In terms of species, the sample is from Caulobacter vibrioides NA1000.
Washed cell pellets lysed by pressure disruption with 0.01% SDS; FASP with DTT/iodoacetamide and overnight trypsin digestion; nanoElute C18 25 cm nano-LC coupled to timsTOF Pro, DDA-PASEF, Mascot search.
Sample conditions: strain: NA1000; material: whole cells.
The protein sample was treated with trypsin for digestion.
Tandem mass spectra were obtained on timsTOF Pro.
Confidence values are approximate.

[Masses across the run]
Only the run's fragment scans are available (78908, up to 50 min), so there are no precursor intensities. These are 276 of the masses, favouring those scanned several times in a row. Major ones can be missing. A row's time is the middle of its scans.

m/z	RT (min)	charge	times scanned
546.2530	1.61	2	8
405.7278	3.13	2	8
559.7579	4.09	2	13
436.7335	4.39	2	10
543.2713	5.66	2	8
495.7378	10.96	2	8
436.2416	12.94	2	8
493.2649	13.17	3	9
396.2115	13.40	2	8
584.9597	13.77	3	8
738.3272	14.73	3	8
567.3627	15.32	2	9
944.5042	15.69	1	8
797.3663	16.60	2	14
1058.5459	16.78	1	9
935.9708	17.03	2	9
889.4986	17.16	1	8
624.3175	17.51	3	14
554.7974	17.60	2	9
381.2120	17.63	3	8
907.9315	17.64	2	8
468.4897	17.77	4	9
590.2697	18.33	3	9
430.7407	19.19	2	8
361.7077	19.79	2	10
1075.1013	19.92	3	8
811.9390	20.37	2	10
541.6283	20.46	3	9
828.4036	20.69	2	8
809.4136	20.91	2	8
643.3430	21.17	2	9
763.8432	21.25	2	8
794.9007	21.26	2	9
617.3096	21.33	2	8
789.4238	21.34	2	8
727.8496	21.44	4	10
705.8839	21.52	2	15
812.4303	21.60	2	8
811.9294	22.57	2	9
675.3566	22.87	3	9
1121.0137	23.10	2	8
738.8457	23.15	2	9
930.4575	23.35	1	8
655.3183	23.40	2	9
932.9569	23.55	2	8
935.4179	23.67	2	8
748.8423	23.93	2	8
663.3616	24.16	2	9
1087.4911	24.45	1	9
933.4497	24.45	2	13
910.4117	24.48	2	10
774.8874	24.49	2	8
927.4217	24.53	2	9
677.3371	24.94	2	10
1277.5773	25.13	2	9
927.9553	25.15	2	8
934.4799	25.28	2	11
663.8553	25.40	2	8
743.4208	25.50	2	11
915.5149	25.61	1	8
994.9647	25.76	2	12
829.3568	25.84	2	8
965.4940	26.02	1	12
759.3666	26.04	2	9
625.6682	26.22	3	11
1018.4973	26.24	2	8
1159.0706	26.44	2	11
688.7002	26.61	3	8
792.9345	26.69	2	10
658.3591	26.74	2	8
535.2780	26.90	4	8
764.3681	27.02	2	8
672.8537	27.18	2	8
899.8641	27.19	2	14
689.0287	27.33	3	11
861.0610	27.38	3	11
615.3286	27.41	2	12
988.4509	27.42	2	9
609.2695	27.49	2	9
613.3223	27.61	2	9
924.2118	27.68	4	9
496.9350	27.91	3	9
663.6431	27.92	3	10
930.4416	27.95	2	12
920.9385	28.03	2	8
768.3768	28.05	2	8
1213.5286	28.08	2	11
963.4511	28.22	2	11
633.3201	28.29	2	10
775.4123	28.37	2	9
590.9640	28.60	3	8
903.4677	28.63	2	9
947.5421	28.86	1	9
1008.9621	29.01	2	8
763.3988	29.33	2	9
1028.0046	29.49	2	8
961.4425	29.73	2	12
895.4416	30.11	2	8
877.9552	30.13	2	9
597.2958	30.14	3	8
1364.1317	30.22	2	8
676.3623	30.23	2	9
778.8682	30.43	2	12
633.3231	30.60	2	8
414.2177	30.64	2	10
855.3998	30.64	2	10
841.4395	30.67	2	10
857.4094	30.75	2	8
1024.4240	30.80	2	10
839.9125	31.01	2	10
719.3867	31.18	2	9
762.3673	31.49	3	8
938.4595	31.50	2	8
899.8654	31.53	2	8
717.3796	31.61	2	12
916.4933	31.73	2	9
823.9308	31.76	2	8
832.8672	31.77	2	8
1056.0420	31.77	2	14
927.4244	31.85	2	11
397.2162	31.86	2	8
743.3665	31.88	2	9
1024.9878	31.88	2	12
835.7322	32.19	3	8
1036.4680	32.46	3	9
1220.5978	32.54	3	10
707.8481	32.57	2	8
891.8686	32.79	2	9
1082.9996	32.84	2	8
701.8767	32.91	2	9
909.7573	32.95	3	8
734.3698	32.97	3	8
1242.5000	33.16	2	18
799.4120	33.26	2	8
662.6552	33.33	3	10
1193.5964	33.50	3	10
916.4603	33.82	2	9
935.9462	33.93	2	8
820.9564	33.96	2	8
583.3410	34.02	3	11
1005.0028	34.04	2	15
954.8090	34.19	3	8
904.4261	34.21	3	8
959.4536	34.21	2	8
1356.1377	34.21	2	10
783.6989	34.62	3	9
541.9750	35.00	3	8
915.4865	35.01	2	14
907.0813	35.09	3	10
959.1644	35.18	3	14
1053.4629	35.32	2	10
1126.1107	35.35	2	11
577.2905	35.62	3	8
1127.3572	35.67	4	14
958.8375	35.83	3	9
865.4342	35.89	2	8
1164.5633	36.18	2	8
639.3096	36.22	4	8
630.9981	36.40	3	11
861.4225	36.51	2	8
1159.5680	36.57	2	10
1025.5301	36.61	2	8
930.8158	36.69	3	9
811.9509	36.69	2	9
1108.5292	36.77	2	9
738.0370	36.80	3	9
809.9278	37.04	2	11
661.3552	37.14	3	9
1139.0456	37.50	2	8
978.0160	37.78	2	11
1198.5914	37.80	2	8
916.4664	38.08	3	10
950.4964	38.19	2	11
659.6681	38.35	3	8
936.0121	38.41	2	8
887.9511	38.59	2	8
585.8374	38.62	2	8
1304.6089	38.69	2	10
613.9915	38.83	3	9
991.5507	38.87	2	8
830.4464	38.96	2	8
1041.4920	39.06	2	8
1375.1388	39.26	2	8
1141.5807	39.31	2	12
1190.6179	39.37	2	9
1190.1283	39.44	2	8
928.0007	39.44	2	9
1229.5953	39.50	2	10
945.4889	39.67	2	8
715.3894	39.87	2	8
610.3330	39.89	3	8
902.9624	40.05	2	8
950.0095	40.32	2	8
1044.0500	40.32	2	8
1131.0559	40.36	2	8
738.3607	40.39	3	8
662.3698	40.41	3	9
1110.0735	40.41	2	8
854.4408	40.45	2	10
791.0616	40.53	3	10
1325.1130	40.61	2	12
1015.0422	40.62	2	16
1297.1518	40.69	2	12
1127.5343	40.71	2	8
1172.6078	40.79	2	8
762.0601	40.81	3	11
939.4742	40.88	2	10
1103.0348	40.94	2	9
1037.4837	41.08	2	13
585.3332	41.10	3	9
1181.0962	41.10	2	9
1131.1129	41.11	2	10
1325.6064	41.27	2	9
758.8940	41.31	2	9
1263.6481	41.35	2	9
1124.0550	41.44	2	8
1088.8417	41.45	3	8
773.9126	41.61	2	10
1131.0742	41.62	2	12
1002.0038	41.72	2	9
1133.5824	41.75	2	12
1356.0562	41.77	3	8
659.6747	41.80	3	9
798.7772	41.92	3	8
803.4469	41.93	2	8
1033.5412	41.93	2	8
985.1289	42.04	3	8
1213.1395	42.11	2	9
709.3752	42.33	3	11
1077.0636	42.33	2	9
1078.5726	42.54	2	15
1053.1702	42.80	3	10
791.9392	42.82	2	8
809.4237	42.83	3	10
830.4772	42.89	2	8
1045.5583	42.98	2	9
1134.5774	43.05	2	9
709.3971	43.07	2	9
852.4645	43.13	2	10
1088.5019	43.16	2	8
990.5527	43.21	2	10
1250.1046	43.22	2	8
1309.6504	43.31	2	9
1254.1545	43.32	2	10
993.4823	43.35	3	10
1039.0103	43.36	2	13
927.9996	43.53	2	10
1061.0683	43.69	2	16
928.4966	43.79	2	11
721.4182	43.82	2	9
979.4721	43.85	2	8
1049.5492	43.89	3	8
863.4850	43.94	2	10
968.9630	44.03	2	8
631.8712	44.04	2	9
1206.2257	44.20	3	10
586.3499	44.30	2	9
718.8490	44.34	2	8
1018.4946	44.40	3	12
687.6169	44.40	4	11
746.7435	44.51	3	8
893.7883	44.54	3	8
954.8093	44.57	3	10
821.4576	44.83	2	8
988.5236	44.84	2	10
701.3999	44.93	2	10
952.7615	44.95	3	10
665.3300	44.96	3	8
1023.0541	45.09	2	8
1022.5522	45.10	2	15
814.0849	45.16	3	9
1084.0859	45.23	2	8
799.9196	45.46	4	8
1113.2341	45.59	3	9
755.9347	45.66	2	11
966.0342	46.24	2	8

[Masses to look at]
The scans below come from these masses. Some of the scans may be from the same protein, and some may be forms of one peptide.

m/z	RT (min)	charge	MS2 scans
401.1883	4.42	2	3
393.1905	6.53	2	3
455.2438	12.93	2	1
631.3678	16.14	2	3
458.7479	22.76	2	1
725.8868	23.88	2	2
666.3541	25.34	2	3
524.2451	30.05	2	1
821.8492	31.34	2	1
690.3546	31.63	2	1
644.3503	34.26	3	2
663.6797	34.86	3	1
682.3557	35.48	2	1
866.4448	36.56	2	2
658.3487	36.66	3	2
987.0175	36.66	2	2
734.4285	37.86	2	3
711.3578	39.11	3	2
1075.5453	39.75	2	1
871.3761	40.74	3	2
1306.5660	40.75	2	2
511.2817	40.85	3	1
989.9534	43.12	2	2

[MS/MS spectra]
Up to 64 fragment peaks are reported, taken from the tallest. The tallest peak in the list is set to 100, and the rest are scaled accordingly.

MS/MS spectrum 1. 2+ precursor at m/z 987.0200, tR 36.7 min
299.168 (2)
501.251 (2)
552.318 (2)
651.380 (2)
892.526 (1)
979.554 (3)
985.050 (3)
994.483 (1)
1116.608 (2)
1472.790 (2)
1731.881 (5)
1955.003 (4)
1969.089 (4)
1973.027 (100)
Fragment matches: 552.318 y4; 651.380 y5 +V; 892.526 y7 +LQ; 979.554 y8 +S; 1116.608 y9 +H; 1472.790 y12 +LDQ; 1731.881 y15 +GAM; 299.168 b3 +IQG; 501.251 b5 +AM; 994.483 b9; 1973.027 precursor
Best hit: IQGAMLDQHSLQVTYLR
Match confidence: 99%
Runners-up: none

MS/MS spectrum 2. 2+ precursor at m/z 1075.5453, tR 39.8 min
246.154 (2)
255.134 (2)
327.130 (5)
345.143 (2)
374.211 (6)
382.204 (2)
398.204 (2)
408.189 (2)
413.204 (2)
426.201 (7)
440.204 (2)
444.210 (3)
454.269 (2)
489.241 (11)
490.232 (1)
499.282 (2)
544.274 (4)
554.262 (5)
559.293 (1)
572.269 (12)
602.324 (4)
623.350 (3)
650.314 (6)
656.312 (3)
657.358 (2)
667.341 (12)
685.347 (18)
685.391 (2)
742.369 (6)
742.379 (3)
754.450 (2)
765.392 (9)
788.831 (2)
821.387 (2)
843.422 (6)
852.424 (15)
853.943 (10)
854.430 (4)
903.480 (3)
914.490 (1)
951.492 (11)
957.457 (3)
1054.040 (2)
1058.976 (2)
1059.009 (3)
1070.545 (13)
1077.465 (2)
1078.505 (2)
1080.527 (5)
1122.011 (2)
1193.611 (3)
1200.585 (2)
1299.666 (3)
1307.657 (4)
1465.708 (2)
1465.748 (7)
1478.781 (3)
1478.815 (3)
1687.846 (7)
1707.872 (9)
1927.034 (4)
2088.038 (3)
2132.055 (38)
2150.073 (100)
Fragment matches: 246.154 y2 +AR; 374.211 y3 +Q; 489.241 y4 +D; 602.324 y5 +I; 765.392 y6 +Y; 852.424 y7 +S; 951.492 y8 +V; 1080.527 y9 +E; 1193.611 y10 +L; 1307.657 y11 +N; 1465.748 y13 +GT; 853.943 y15^2 +QL; 903.480 y16^2 +V; 345.143 b4; 444.210 b5 +V; 572.269 b6 +Q; 685.347 b7 +L; 742.369 b8 +G; 843.422 b9 +T; 957.457 b10 +N; 1070.545 b11 +L; 327.130 b4-18; 426.201 b5-18; 554.262 b6-18; 667.341 b7-18; 544.274 a6; 657.358 a7; 2150.073 precursor
Best hit: DAGTVQLGTNLEVSYIDQAR
Match confidence: 99%
Runners-up: none

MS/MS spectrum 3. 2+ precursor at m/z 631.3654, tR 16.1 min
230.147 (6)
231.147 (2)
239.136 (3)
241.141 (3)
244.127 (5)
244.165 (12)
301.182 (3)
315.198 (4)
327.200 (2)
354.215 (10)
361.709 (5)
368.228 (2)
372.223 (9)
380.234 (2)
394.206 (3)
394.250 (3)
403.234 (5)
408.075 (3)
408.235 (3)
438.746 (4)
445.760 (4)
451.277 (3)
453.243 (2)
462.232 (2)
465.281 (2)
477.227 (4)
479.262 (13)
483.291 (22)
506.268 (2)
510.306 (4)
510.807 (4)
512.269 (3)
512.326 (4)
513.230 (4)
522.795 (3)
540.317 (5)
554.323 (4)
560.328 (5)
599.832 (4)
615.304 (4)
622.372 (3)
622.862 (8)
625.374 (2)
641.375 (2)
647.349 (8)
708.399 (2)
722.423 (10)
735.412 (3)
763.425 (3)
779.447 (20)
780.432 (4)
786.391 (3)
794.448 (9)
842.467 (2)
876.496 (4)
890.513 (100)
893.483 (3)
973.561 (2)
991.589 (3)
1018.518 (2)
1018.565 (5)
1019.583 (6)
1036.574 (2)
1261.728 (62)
Fragment matches: 244.165 y2 +PK; 315.198 y3 +A; 483.291 y5 +PA; 554.323 y6 +A; 625.374 y7 +A; 722.423 y8 +P; 361.709 y8^2; 890.513 y10 +PA; 445.760 y10^2; 560.328 y12^2 +TK; 244.127 b3 +AAT; 372.223 b4 +K; 540.317 b6 +PA; 708.399 b8 +PA; 779.447 b9 +A; 876.496 b10 +P; 438.746 b10^2; 1018.565 b12 +AA; 368.228 y4-18; 354.215 b4-18; 622.372 precursor-18^2; 622.862 precursor-17^2; 1261.728 precursor; 327.200 internal-TKP; 479.262 internal-PAAPAA
Best hit: AATKPAPAAPAAPK
Match confidence: 99%
Runners-up: none

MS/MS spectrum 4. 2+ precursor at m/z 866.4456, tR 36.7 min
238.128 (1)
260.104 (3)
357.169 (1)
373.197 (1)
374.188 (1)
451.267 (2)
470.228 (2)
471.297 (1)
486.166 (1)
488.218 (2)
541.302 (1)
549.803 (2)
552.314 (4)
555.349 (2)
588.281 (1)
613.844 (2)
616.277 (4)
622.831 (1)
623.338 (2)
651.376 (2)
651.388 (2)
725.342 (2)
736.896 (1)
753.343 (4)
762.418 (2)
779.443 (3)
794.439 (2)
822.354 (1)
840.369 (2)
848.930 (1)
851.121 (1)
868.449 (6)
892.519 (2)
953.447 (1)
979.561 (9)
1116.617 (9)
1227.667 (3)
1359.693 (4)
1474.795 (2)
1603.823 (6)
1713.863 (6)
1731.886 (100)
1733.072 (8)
Relative to scan 1, this peptide measures about 241.15 Da lighter. Shared peaks include that scan's y4, y5, y7, y8 and y9. Moved by the same mass: scan 1's b5 to 260.104 (b3 here), b9 to 753.343 (b7 here).
Fragment matches: 451.267 y3 +YLR; 552.314 y4 +T; 651.388 y5 +V; 779.443 y6 +Q; 892.519 y7 +L; 979.561 y8 +S; 1116.617 y9 +H; 622.831 y10^2 +Q; 1359.693 y11 +D; 736.896 y12^2 +L; 1603.823 y13 +M; 260.104 b3 +GAM; 373.197 b4 +L; 488.218 b5 +D; 616.277 b6 +Q; 753.343 b7 +H; 840.369 b8 +S; 953.447 b9 +L; 762.418 y6-17; 549.803 y9-18^2; 1227.667 y10-17; 613.844 y10-18^2; 822.354 b8-18; 588.281 a6; 725.342 a7; 1731.886 precursor
Best hit: GAMLDQHSLQVTYLR
Match confidence: 99%
Runners-up: none

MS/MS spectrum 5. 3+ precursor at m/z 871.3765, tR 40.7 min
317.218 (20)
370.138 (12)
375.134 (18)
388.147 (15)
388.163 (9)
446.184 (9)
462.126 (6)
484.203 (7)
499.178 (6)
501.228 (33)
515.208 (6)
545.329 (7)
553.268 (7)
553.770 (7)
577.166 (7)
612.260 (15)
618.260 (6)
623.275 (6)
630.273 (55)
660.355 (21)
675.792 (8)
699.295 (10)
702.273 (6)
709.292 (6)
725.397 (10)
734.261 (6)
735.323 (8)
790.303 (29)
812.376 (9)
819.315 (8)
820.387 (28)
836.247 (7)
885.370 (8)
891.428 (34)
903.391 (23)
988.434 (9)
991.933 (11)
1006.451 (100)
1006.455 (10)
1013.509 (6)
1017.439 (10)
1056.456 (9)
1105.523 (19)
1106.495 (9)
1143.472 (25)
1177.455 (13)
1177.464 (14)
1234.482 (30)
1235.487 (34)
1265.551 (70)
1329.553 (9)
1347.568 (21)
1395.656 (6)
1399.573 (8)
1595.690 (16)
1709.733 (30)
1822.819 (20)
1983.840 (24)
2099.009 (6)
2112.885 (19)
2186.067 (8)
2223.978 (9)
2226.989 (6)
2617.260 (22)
Fragment matches: 317.218 y3 +LGK; 545.329 y5 +DI; 660.355 y6 +D; 820.387 y7 +C[Carbamidomethyl]; 891.428 y8 +A; 1006.451 y9 +D; 1105.523 y10 +V; 553.268 y10^2; 1265.551 y11 +C[Carbamidomethyl]; 1595.690 y14 +C[Carbamidomethyl]GL; 1709.733 y15 +N; 1822.819 y16 +I; 991.933 y17^2 +C[Carbamidomethyl]; 1056.456 y18^2 +E; 388.147 b4; 501.228 b5 +L; 630.273 b6 +E; 790.303 b7 +C[Carbamidomethyl]; 903.391 b8 +I; 1017.439 b9 +N; 1177.464 b10 +C[Carbamidomethyl]; 1234.482 b11 +G; 1347.568 b12 +L; 988.434 y9-18; 370.138 b4-18; 484.203 b5-17; 612.260 b6-18; 885.370 b8-18; 1329.553 b12-18; 375.134 internal-C[Carbamidomethyl]VD; 388.163 internal-C[Carbamidomethyl]IN; 462.126 internal-DAC[Carbamidomethyl]D; 553.770 y10^2+i; 1235.487 b11+i
Best hit: DGSQLEC[Carbamidomethyl]INC[Carbamidomethyl]GLC[Carbamidomethyl]VDAC[Carbamidomethyl]DDILGK
Match confidence: 99%
Runners-up: none

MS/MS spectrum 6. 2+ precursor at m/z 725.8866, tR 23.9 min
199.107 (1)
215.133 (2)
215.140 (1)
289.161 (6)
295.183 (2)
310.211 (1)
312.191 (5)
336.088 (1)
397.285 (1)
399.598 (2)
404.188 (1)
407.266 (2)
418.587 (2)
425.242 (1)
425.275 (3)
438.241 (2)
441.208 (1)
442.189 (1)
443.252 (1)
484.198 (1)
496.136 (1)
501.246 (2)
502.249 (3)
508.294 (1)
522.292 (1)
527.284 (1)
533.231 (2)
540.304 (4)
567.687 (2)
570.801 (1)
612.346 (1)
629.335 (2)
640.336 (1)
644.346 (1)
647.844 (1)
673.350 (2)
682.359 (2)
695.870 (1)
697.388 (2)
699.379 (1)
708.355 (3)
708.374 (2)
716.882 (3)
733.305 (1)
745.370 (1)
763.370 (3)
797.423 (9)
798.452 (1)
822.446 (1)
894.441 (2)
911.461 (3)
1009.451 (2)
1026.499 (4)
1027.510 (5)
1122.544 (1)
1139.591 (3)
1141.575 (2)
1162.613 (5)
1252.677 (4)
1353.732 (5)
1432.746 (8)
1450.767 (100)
Fragment matches: 289.161 y2 +NR; 404.188 y3 +D; 501.246 y4 +P; 629.335 y5 +K; 797.423 y7 +AP; 911.461 y8 +N; 1026.499 y9 +D; 1139.591 y10 +I; 1252.677 y11 +L; 1353.732 y12 +T; 199.107 b2 +PT; 312.191 b3 +L; 425.275 b4 +I; 540.304 b5 +D; 822.446 b8 +NAP; 1162.613 b11 +KPD; 708.374 y6-18; 894.441 y8-17; 1009.451 y9-17; 1122.544 y10-17; 407.266 b4-18; 522.292 b5-18; 708.355 b7-17; 716.882 precursor-18^2; 1450.767 precursor; 443.252 internal-TLID; 1027.510 y9+i
Best hit: PTLIDNAPKPDNR
Match confidence: 99%
Runners-up: none

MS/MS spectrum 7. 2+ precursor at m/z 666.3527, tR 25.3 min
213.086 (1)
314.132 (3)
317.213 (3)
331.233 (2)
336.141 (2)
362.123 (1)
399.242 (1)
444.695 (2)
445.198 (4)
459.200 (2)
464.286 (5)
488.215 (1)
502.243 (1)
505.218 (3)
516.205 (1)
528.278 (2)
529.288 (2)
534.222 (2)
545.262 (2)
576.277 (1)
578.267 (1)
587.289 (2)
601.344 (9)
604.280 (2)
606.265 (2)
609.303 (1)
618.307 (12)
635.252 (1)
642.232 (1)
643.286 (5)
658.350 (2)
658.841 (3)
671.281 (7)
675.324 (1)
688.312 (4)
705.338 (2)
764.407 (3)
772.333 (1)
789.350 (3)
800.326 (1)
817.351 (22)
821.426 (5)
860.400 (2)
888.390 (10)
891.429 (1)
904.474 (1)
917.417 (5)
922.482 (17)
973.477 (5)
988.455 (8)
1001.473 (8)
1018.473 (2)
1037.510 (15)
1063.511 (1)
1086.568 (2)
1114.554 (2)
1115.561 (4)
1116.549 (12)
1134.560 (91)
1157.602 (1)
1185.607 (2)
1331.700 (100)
Fragment matches: 331.233 y3 +IAK; 399.242 b3 +RLE; 528.278 b4 +E; 688.312 b5 +C[Carbamidomethyl]; 817.351 b6 +E; 888.390 b7 +A; 444.695 b7^2; 1001.473 b8 +L; 1114.554 b9 +I; 1185.607 b10 +A; 1157.602 y10-18; 671.281 b5-17; 336.141 b5-17^2; 800.326 b6-17; 973.477 a8; 1086.568 a9; 1331.700 precursor
Best hit: RLEEC[Carbamidomethyl]EALIAK
Match confidence: 99%
Runners-up: none

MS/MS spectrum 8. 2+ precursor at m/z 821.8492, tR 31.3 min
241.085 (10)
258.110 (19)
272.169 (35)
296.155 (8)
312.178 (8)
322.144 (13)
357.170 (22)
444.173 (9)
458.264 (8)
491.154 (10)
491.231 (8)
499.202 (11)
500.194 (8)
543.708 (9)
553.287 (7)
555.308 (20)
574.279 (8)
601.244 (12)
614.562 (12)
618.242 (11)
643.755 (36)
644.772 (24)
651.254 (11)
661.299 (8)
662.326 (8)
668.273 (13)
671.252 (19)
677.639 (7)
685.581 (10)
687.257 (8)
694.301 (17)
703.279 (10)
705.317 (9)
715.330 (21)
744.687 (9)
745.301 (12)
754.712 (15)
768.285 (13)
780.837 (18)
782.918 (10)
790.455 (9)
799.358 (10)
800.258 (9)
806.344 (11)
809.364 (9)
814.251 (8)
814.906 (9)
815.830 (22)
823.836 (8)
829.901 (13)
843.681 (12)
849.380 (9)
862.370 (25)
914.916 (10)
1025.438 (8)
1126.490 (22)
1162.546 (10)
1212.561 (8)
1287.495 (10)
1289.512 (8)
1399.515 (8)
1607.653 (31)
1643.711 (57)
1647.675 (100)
Fragment matches: 272.169 y2 +PR; 555.308 y4 +PW; 715.330 y5 +C[Carbamidomethyl]; 862.370 y6 +M[Oxidation]; 1025.438 y7 +Y; 1126.490 y8 +T; 643.755 y9^2 +C[Carbamidomethyl]; 258.110 b2 +EQ; 357.170 b3 +V; 241.085 b2-17; 499.202 b4-18; 444.173 internal-C[Carbamidomethyl]PW
Best hit: EQVC[Carbamidomethyl]TYM[Oxidation]C[Carbamidomethyl]PWPR
Match confidence: 99%
Runners-up: none

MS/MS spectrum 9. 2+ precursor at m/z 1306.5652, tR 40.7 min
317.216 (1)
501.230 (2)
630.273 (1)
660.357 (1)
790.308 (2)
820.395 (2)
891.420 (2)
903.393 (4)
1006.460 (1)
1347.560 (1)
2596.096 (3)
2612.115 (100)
Same neutral mass as scan 5, at another charge and at about the same time. The peaks in common include that scan's b7, b8, b12, y3, y6, y7, y8 and y9.
Fragment matches: 317.216 y3 +LGK; 660.357 y6 +DDI; 820.395 y7 +C[Carbamidomethyl]; 891.420 y8 +A; 1006.460 y9 +D; 501.230 b5; 630.273 b6 +E; 790.308 b7 +C[Carbamidomethyl]; 903.393 b8 +I; 1347.560 b12; 2612.115 precursor
Best hit: DGSQLEC[Carbamidomethyl]INC[Carbamidomethyl]GLC[Carbamidomethyl]VDAC[Carbamidomethyl]DDILGK
Match confidence: 90%
Runners-up: none

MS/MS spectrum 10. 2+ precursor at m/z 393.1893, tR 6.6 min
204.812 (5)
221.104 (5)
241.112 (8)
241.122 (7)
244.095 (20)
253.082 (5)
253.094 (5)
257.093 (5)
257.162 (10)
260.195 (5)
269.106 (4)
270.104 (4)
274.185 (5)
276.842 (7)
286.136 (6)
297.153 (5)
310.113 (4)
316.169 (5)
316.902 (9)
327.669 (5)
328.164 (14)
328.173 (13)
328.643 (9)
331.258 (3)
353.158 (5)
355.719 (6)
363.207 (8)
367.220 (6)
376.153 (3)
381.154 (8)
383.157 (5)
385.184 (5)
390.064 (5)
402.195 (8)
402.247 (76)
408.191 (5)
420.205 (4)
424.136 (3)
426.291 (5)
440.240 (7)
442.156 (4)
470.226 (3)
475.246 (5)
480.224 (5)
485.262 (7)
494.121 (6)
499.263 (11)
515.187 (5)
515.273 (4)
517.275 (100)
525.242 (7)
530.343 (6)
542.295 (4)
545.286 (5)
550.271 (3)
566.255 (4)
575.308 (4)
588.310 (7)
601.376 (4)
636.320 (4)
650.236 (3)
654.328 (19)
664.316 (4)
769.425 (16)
Fragment matches: 274.185 y2 +VR; 402.247 y4 +GA; 517.275 y5 +D; 654.328 y6 +H; 327.669 y6^2; 269.106 b2 +MH; 257.162 y2-17; 499.263 y5-18; 636.320 y6-18; 241.112 a2; 244.095 internal-DGA; 253.094 internal-HD; 310.113 internal-HDG
Best hit: MHDGAVR
Match confidence: 98%
Runners-up: none

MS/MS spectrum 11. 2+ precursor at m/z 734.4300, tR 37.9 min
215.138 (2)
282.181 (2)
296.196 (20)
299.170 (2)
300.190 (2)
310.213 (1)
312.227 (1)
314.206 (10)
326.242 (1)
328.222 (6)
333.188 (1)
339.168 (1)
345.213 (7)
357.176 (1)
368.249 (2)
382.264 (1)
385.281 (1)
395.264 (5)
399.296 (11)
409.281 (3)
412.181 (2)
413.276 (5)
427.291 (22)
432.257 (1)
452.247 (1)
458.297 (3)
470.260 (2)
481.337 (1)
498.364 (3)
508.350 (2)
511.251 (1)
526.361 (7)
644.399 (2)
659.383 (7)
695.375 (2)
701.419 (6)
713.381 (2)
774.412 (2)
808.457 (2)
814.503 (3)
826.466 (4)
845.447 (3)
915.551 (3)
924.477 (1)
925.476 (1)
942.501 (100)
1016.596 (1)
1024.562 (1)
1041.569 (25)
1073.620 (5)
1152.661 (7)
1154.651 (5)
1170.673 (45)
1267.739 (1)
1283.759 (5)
Fragment matches: 333.188 y3 +SAR; 432.257 y4 +V; 659.383 y6 +QV; 774.412 y7 +D; 845.447 y8 +A; 942.501 y9 +P; 1041.569 y10 +V; 1154.651 y11 +I; 1267.739 y12 +L; 314.206 b3 +VTL; 427.291 b4 +I; 526.361 b5 +V; 925.476 y9-17; 296.196 b3-18; 409.281 b4-18; 508.350 b5-18; 399.296 a4; 498.364 a5; 215.138 internal-TL; 310.213 internal-IVP; 326.242 internal-LIV; 328.222 internal-TLI; 412.181 internal-PADQ; 511.251 internal-PADQV
Best hit: VTLIVPADQVVSAR
Match confidence: 99%
Runners-up: none
Looks chimeric with: ANIPGTTLGSVLPTK [z=2] - 299.170 b3; 345.213 y3; 458.297 y4; 644.399 y6; 701.419 y7; 814.503 y8; 915.551 y9; 1016.596 y10; 1073.620 y11; 1170.673 y12; 1283.759 y13

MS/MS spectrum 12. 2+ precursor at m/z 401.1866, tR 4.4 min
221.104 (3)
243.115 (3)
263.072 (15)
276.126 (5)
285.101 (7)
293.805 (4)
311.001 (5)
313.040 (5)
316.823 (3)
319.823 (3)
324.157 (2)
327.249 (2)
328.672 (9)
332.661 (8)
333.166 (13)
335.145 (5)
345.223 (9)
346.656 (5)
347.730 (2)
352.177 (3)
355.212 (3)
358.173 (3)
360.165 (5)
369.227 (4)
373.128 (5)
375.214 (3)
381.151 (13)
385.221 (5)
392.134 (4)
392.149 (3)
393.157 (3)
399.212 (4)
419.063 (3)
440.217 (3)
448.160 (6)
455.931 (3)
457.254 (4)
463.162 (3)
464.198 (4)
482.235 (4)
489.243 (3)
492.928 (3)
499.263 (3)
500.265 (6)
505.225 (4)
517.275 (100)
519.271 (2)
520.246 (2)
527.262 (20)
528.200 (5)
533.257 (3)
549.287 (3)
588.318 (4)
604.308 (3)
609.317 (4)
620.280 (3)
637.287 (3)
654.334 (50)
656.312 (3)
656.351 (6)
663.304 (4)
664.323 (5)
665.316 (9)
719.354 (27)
Compared with scan 10, this peptide measures about 15.99 Da heavier. Recurring here: that scan's y5 and y6. Moved by the same mass: scan 10's b2 to 285.101.
Fragment matches: 345.223 y3 +AVR; 517.275 y5 +DG; 654.334 y6 +H; 285.101 b2 +M[Oxidation]H; 385.221 y4-17; 499.263 y5-18; 221.104 b2-64; 381.151 internal-HDGA
Best hit: M[Oxidation]HDGAVR
Match confidence: 75%
Runners-up: other (prob. 25%)

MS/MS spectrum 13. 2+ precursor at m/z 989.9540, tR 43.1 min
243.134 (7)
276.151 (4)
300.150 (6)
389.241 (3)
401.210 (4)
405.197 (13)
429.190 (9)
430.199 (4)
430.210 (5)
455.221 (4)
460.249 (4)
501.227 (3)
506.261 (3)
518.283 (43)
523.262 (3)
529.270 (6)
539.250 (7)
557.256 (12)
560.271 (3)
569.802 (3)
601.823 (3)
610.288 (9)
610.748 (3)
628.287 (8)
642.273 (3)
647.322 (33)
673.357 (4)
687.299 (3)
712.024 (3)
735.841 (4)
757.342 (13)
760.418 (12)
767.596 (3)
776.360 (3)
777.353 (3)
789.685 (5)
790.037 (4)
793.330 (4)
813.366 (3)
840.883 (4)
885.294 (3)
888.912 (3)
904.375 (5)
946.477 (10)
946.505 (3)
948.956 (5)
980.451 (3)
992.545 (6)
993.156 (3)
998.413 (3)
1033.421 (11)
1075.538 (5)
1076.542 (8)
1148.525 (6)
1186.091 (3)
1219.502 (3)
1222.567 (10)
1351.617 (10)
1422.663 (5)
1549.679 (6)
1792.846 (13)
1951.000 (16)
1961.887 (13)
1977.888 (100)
Fragment matches: 276.151 y2 +EK; 405.197 y3 +E; 518.283 y4 +L; 647.322 y5 +E; 760.418 y6 +L; 946.477 y7 +W; 1075.538 y8 +E; 1222.567 y9 +M[Oxidation]; 1351.617 y10 +E; 1422.663 y11 +A; 1792.846 y14 +LEQ; 300.150 b3 +ADL; 429.190 b4 +E; 557.256 b5 +Q; 628.287 b6 +A; 757.342 b7 +E; 904.375 b8 +M[Oxidation]; 1033.421 b9 +E; 1219.502 b10 +W; 529.270 y8-18^2; 539.250 b5-18; 610.288 b6-18; 243.134 internal-LE
Best hit: ADLEQAEM[Oxidation]EWLELEEK
Match confidence: 99%
Runners-up: none

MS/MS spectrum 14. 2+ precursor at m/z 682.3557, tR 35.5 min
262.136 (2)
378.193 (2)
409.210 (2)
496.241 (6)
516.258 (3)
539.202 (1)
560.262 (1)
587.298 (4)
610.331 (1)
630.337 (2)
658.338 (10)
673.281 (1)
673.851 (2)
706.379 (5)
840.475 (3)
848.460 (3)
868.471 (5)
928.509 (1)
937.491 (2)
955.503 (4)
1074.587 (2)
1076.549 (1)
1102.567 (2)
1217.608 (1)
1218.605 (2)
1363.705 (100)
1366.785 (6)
Fragment matches: 262.136 y2 +DK; 409.210 y3 +F; 496.241 y4 +S; 706.379 y6 +PL; 848.460 y8 +AA; 1076.549 y10 +LD; 516.258 b4; 587.298 b5 +A; 658.338 b6 +A; 378.193 b7^2 +P; 868.471 b8 +L; 955.503 b9 +S; 1102.567 b10 +F; 1217.608 b11 +D; 937.491 b9-18; 630.337 a6; 840.475 a8; 673.851 precursor-17^2; 1363.705 precursor; 1218.605 b11+i
Best hit: MRLDAAPLSFDK
Match confidence: 99%
Runners-up: none

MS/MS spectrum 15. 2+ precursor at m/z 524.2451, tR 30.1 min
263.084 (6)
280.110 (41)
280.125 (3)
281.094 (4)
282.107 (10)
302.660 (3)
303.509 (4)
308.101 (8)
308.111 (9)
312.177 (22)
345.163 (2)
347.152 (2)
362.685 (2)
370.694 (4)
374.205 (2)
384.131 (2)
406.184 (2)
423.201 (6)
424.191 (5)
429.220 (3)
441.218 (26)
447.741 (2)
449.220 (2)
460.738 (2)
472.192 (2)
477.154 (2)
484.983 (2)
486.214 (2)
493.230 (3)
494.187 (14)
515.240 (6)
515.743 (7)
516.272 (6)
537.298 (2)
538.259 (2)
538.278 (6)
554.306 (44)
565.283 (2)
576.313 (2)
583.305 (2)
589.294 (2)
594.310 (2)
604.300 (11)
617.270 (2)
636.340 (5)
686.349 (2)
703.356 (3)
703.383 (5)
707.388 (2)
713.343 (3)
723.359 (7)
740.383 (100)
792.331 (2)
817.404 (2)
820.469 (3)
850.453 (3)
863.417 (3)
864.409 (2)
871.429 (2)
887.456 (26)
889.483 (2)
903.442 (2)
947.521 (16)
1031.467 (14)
Fragment matches: 312.177 y2 +HR; 441.218 y3 +E; 554.306 y4 +L; 740.383 y5 +W; 370.694 y5^2; 887.456 y6 +F; 308.111 b2 +C[Carbamidomethyl]F; 494.187 b3 +W; 424.191 y3-17; 723.359 y5-17; 280.110 a2; 515.240 precursor-18^2; 515.743 precursor-18^2+i
Best hit: C[Carbamidomethyl]FWLEHR
Match confidence: 99%
Runners-up: none

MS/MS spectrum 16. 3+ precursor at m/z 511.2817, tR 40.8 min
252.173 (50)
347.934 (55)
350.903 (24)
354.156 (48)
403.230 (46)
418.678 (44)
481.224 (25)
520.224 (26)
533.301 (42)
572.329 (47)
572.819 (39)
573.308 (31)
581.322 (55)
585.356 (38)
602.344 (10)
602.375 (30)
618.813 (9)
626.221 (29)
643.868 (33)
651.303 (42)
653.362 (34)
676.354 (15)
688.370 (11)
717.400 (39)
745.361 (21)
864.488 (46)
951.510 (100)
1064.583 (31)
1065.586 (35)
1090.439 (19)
Fragment matches: 602.375 y4; 717.400 y5 +D; 864.488 y6 +F; 951.510 y7 +S; 1064.583 y8 +L; 581.322 b6; 585.356 y4-17; 572.329 y9-18^2; 572.819 y9-17^2; 1065.586 y8+i
Best hit: LDAAPLSFDKIWR
Match confidence: 90%
Runners-up: none

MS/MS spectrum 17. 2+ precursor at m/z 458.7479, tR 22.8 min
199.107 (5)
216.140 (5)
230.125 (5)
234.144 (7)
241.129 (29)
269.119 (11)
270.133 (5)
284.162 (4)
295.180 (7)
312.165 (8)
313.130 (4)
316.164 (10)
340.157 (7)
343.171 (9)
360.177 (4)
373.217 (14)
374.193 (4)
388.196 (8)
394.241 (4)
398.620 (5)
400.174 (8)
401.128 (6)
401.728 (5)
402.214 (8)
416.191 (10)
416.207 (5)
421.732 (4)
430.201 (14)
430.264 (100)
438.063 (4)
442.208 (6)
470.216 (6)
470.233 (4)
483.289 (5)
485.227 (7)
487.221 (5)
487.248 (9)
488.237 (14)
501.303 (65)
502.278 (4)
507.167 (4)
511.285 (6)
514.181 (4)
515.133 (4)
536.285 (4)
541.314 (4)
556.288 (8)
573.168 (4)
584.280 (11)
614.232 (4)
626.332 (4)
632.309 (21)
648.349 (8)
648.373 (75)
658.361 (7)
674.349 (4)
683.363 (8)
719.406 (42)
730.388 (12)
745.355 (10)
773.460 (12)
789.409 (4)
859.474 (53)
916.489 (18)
Fragment matches: 234.144 y2 +SK; 430.264 y4 +PV; 501.303 y5 +A; 648.373 y6 +F; 719.406 y7 +A; 401.728 y8^2 +T[Dehydrated]; 859.474 y9 +G; 416.191 b5; 487.221 b6 +A; 584.280 b7 +P; 683.363 b8 +V; 483.289 y5-18; 421.732 y9-17^2; 388.196 a5; 556.288 a7; 916.489 precursor; 316.164 internal-FAP
Best hit: GGT[Dehydrated]AFAPVSK
Match confidence: 90%
Runners-up: none

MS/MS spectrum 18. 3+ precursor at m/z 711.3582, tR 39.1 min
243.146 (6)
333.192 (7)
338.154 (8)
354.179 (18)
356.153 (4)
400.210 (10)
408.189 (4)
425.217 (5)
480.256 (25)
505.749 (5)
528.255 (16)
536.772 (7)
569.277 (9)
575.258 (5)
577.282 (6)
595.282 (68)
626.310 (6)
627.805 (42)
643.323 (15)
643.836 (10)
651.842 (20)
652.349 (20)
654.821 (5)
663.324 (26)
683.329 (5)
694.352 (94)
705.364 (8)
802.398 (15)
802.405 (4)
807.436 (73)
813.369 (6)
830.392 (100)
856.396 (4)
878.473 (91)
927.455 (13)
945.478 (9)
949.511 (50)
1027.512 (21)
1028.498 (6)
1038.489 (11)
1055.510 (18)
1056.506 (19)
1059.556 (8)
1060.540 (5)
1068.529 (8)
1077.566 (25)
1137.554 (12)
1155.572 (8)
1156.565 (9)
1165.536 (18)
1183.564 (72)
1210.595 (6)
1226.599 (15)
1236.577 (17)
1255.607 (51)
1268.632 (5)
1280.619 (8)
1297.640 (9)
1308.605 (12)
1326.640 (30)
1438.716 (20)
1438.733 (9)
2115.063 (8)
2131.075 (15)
Fragment matches: 333.192 y3 +TGR; 480.256 y4 +F; 595.282 y5 +D; 694.352 y6 +V; 807.436 y7 +L; 878.473 y8 +A; 949.511 y9 +A; 1077.566 y10 +Q; 651.842 y12^2 +PQ; 400.210 b3 +WGR; 626.310 b5 +PE; 683.329 b6 +G; 830.392 b7 +F; 927.455 b8 +P; 1055.510 b9 +Q; 528.255 b9^2; 1183.564 b10 +Q; 627.805 b11^2 +A; 663.324 b12^2 +A; 1438.716 b13 +L; 577.282 y5-18; 1059.556 y10-18; 1060.540 y10-17; 643.323 y12-17^2; 813.369 b7-17; 1038.489 b9-17; 1236.577 b11-18; 1308.605 b12-17; 802.398 a7; 1027.512 a9; 1155.572 a10; 705.364 precursor-18^3; 354.179 internal-PQQ; 425.217 internal-PQQA; 652.349 y12^2+i; 1056.506 b9+i; 1156.565 a10+i
Best hit: WGRPEGFPQQAALVDFTGR
Match confidence: 99%
Runners-up: none

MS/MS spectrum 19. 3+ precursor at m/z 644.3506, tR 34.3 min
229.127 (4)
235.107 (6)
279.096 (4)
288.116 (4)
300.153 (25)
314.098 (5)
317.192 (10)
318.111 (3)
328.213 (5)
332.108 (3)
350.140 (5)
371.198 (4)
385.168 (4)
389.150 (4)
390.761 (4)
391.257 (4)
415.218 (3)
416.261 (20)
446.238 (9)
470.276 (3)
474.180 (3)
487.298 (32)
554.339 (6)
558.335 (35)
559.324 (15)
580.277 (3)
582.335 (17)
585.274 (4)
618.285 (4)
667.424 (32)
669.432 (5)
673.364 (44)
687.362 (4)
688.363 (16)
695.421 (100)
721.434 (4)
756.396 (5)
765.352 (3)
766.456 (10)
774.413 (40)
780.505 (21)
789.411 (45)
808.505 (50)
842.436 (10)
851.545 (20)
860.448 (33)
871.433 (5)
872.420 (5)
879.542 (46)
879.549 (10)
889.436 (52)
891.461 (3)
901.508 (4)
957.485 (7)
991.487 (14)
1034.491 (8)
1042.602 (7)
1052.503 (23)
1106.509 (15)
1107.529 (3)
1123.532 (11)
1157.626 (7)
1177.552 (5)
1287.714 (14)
Fragment matches: 317.192 y3 +AAR; 416.261 y4 +V; 487.298 y5 +A; 558.335 y6 +A; 673.364 y7 +D; 774.413 y8 +T; 889.436 y9 +D; 1052.503 y10 +Y; 1123.532 y11 +A; 582.335 b6; 695.421 b7 +L; 808.505 b8 +I; 879.542 b9 +A; 1042.602 b10 +Y; 1157.626 b11 +D; 687.362 b13^2 +TD; 229.127 y2-17; 470.276 y5-17; 756.396 y8-18; 871.433 y9-18; 872.420 y9-17; 1034.491 y10-18; 1106.509 y11-17; 554.339 a6; 667.424 a7; 780.505 a8; 851.545 a9; 235.107 internal-AY; 279.096 internal-YD; 288.116 internal-TDA; 314.098 internal-DTD-18; 332.108 internal-DTD
Best hit: LGRPTGLIAYDTDAAVAAR
Match confidence: 99%
Runners-up: none

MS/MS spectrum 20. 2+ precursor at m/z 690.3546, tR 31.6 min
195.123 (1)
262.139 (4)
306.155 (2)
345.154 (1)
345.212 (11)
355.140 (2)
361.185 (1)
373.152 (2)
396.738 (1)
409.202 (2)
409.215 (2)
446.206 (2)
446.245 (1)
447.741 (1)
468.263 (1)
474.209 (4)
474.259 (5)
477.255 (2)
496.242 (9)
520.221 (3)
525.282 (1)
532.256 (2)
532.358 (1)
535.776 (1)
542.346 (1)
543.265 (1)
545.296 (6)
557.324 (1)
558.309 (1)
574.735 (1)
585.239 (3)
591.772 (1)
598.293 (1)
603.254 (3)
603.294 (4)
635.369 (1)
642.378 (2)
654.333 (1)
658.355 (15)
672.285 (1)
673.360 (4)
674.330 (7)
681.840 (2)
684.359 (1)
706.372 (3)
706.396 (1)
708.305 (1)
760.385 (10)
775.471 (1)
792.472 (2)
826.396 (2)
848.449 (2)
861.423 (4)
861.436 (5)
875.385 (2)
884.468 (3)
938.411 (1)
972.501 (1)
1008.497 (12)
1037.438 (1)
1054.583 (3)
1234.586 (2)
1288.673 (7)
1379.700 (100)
Relative to scan 14, the neutral mass is about 16.00 Da heavier. The peaks in common include that scan's y2, y4, y6 and y8. Moved by the same mass: scan 14's b4 to 532.256, b5 to 603.294, b6 to 674.330, b8 to 884.468.
Fragment matches: 262.139 y2 +DK; 496.242 y4 +SF; 706.372 y6 +PL; 848.449 y8 +AA; 532.256 b4; 603.294 b5 +A; 674.330 b6 +A; 884.468 b8 +PL; 760.385 y7-17; 658.355 precursor-64^2; 681.840 precursor-17^2; 1379.700 precursor
Best hit: M[Oxidation]RLDAAPLSFDK
Match confidence: 99%
Runners-up: none
Looks chimeric with: EGWFTSQAEPTK [z=2] - 345.212 y3; 373.152 b3; 474.259 y4; 520.221 b4; 545.296 y5; 861.436 y8; 1008.497 y9

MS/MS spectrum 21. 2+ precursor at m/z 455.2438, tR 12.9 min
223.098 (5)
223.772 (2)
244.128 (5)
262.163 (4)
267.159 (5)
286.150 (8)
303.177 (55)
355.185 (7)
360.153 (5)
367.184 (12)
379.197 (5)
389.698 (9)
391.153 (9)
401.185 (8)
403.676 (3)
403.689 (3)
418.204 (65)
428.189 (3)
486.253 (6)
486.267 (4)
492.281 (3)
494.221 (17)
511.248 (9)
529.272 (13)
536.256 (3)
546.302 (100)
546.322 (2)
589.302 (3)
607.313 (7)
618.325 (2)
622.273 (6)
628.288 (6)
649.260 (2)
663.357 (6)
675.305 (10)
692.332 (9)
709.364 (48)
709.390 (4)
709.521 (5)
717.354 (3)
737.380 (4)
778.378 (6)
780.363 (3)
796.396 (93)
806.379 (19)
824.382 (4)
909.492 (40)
Fragment matches: 303.177 y2 +QR; 418.204 y3 +D; 546.302 y4 +K; 709.364 y5 +Y; 355.185 y5^2; 796.396 y6 +S; 492.281 b4; 607.313 b5 +D; 286.150 y2-17; 529.272 y4-17; 692.332 y5-17; 778.378 y6-18; 389.698 y6-18^2; 589.302 b5-18; 717.354 b6-18; 244.128 internal-KD; 379.197 internal-SYK; 494.221 internal-SYKD
Best hit: LSYKDQR
Match confidence: 99%
Runners-up: none

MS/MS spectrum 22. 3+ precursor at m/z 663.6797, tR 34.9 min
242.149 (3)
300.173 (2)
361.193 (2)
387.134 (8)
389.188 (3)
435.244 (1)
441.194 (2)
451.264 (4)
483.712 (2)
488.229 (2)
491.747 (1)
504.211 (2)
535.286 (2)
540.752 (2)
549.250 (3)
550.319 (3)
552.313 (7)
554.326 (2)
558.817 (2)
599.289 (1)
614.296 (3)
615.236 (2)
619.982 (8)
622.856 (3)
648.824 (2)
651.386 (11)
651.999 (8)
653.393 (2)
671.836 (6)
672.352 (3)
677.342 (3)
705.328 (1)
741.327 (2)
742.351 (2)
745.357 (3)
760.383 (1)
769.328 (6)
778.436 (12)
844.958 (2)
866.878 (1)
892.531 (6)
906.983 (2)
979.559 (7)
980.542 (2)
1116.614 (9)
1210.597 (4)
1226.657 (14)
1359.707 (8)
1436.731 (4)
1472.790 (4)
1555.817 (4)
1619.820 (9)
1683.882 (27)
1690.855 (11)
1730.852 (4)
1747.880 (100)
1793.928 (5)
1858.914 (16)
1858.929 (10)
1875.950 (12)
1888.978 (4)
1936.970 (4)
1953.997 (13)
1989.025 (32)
Relative to scan 1, the neutral mass is about 15.99 Da heavier. Shared peaks include scan 1's y4, y5, y7, y8, y9 and y12. Moved by the same mass: that scan's y15 to 1747.880.
Fragment matches: 451.264 y3 +YLR; 552.313 y4 +T; 651.386 y5 +V; 892.531 y7 +LQ; 979.559 y8 +S; 1116.614 y9 +H; 558.817 y9^2; 1359.707 y11 +DQ; 1472.790 y12 +L; 1619.820 y13 +M[Oxidation]; 1690.855 y14 +A; 1747.880 y15 +G; 1875.950 y16 +Q; 242.149 b2 +IQ; 745.357 b7; 549.250 b10^2 +QHS; 1210.597 b11 +L; 535.286 y4-17; 1226.657 y10-18; 671.836 y11-17^2; 1555.817 y13-64; 1683.882 y15-64; 1730.852 y15-17; 1858.914 y16-17; 540.752 b10-17^2; 1989.025 precursor; 389.188 internal-GAM[Oxidation]L; 504.211 internal-M[Oxidation]LDQ
Best hit: IQGAM[Oxidation]LDQHSLQVTYLR
Match confidence: 99%
Runners-up: none

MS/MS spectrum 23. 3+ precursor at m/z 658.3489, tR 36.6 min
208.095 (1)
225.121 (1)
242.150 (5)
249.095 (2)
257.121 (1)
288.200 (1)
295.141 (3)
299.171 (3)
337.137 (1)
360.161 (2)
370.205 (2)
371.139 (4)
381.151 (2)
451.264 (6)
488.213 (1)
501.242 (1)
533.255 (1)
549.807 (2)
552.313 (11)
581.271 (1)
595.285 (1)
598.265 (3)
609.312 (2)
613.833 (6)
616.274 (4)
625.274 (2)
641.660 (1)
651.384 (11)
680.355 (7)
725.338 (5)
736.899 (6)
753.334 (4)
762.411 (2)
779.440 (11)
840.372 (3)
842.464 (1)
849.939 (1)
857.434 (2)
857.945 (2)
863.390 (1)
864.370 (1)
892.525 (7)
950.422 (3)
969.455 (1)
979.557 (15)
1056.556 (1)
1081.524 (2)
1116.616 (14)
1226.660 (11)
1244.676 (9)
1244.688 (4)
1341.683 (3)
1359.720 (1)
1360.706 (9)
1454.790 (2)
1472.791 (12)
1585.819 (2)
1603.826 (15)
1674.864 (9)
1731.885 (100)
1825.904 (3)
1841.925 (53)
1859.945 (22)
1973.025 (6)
Same neutral mass as scan 1, in a different charge state and at about the same time. Recurring here: that scan's b5, y4, y5, y7, y8, y9, y12 and y15.
Fragment matches: 288.200 y2 +LR; 451.264 y3 +Y; 552.313 y4 +T; 651.384 y5 +V; 779.440 y6 +Q; 892.525 y7 +L; 979.557 y8 +S; 1116.616 y9 +H; 1244.676 y10 +Q; 680.355 y11^2 +D; 1472.791 y12 +L; 736.899 y12^2; 1603.826 y13 +M; 1674.864 y14 +A; 1731.885 y15 +G; 1859.945 y16 +Q; 242.150 b2 +IQ; 299.171 b3 +G; 370.205 b4 +A; 501.242 b5 +M; 762.411 y6-17; 549.807 y9-18^2; 1226.660 y10-18; 613.833 y10-18^2; 1341.683 y11-18; 1454.790 y12-18; 1585.819 y13-18; 1841.925 y16-18; 225.121 b2-17; 1973.025 precursor; 360.161 internal-MLD; 381.151 internal-DQH
Best hit: IQGAMLDQHSLQVTYLR
Match confidence: 99%
Runners-up: none

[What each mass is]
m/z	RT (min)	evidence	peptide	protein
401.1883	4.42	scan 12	M[Oxidation]HDGAVR (uncertain)	fixG, if the peptide is right
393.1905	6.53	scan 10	MHDGAVR	fixG
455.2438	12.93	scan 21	LSYKDQR	uup
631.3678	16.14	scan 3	AATKPAPAAPAAPK	uup
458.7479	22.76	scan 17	GGT[Dehydrated]AFAPVSK	uup
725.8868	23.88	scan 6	PTLIDNAPKPDNR	fixG
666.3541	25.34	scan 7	RLEEC[Carbamidomethyl]EALIAK	uup
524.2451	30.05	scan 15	C[Carbamidomethyl]FWLEHR	uup
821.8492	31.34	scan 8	EQVC[Carbamidomethyl]TYM[Oxidation]C[Carbamidomethyl]PWPR	fixG
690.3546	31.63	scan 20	M[Oxidation]RLDAAPLSFDK	fixG
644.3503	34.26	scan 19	LGRPTGLIAYDTDAAVAAR	fixG
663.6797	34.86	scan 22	IQGAM[Oxidation]LDQHSLQVTYLR	fixG
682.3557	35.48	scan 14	MRLDAAPLSFDK	fixG
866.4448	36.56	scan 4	GAMLDQHSLQVTYLR	fixG
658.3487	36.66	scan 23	IQGAMLDQHSLQVTYLR	fixG
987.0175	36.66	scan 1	IQGAMLDQHSLQVTYLR	fixG
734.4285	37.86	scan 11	VTLIVPADQVVSAR	fixG
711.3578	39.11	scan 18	WGRPEGFPQQAALVDFTGR	fixG
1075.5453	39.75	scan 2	DAGTVQLGTNLEVSYIDQAR	uup
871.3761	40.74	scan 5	DGSQLEC[Carbamidomethyl]INC[Carbamidomethyl]GLC[Carbamidomethyl]VDAC[Carbamidomethyl]DDILGK	fixG
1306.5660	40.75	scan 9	DGSQLEC[Carbamidomethyl]INC[Carbamidomethyl]GLC[Carbamidomethyl]VDAC[Carbamidomethyl]DDILGK	fixG
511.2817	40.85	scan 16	LDAAPLSFDKIWR	fixG
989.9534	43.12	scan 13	ADLEQAEM[Oxidation]EWLELEEK	uup

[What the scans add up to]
- Scans 1, 4, 5, 6, 8, 9, 10, 11, 14, 16, 18, 19, 20, 22 and 23: 11 peptides of Polyferredoxin protein fixG (fixG, A0A0H3C861). These scans cover residues 2-14, 72-90, 158-172, 234-262, 301-342, 396-402 and 441-454 of its 496 residues. Scan 12 may belong here too.
- Scans 2, 3, 7, 13, 15, 17 and 21: 7 peptides of ATP-binding protein Uup (uup, Q45978). These scans cover residues 187-193, 337-356, 505-528, 533-550 and 587-602 of its 608 residues.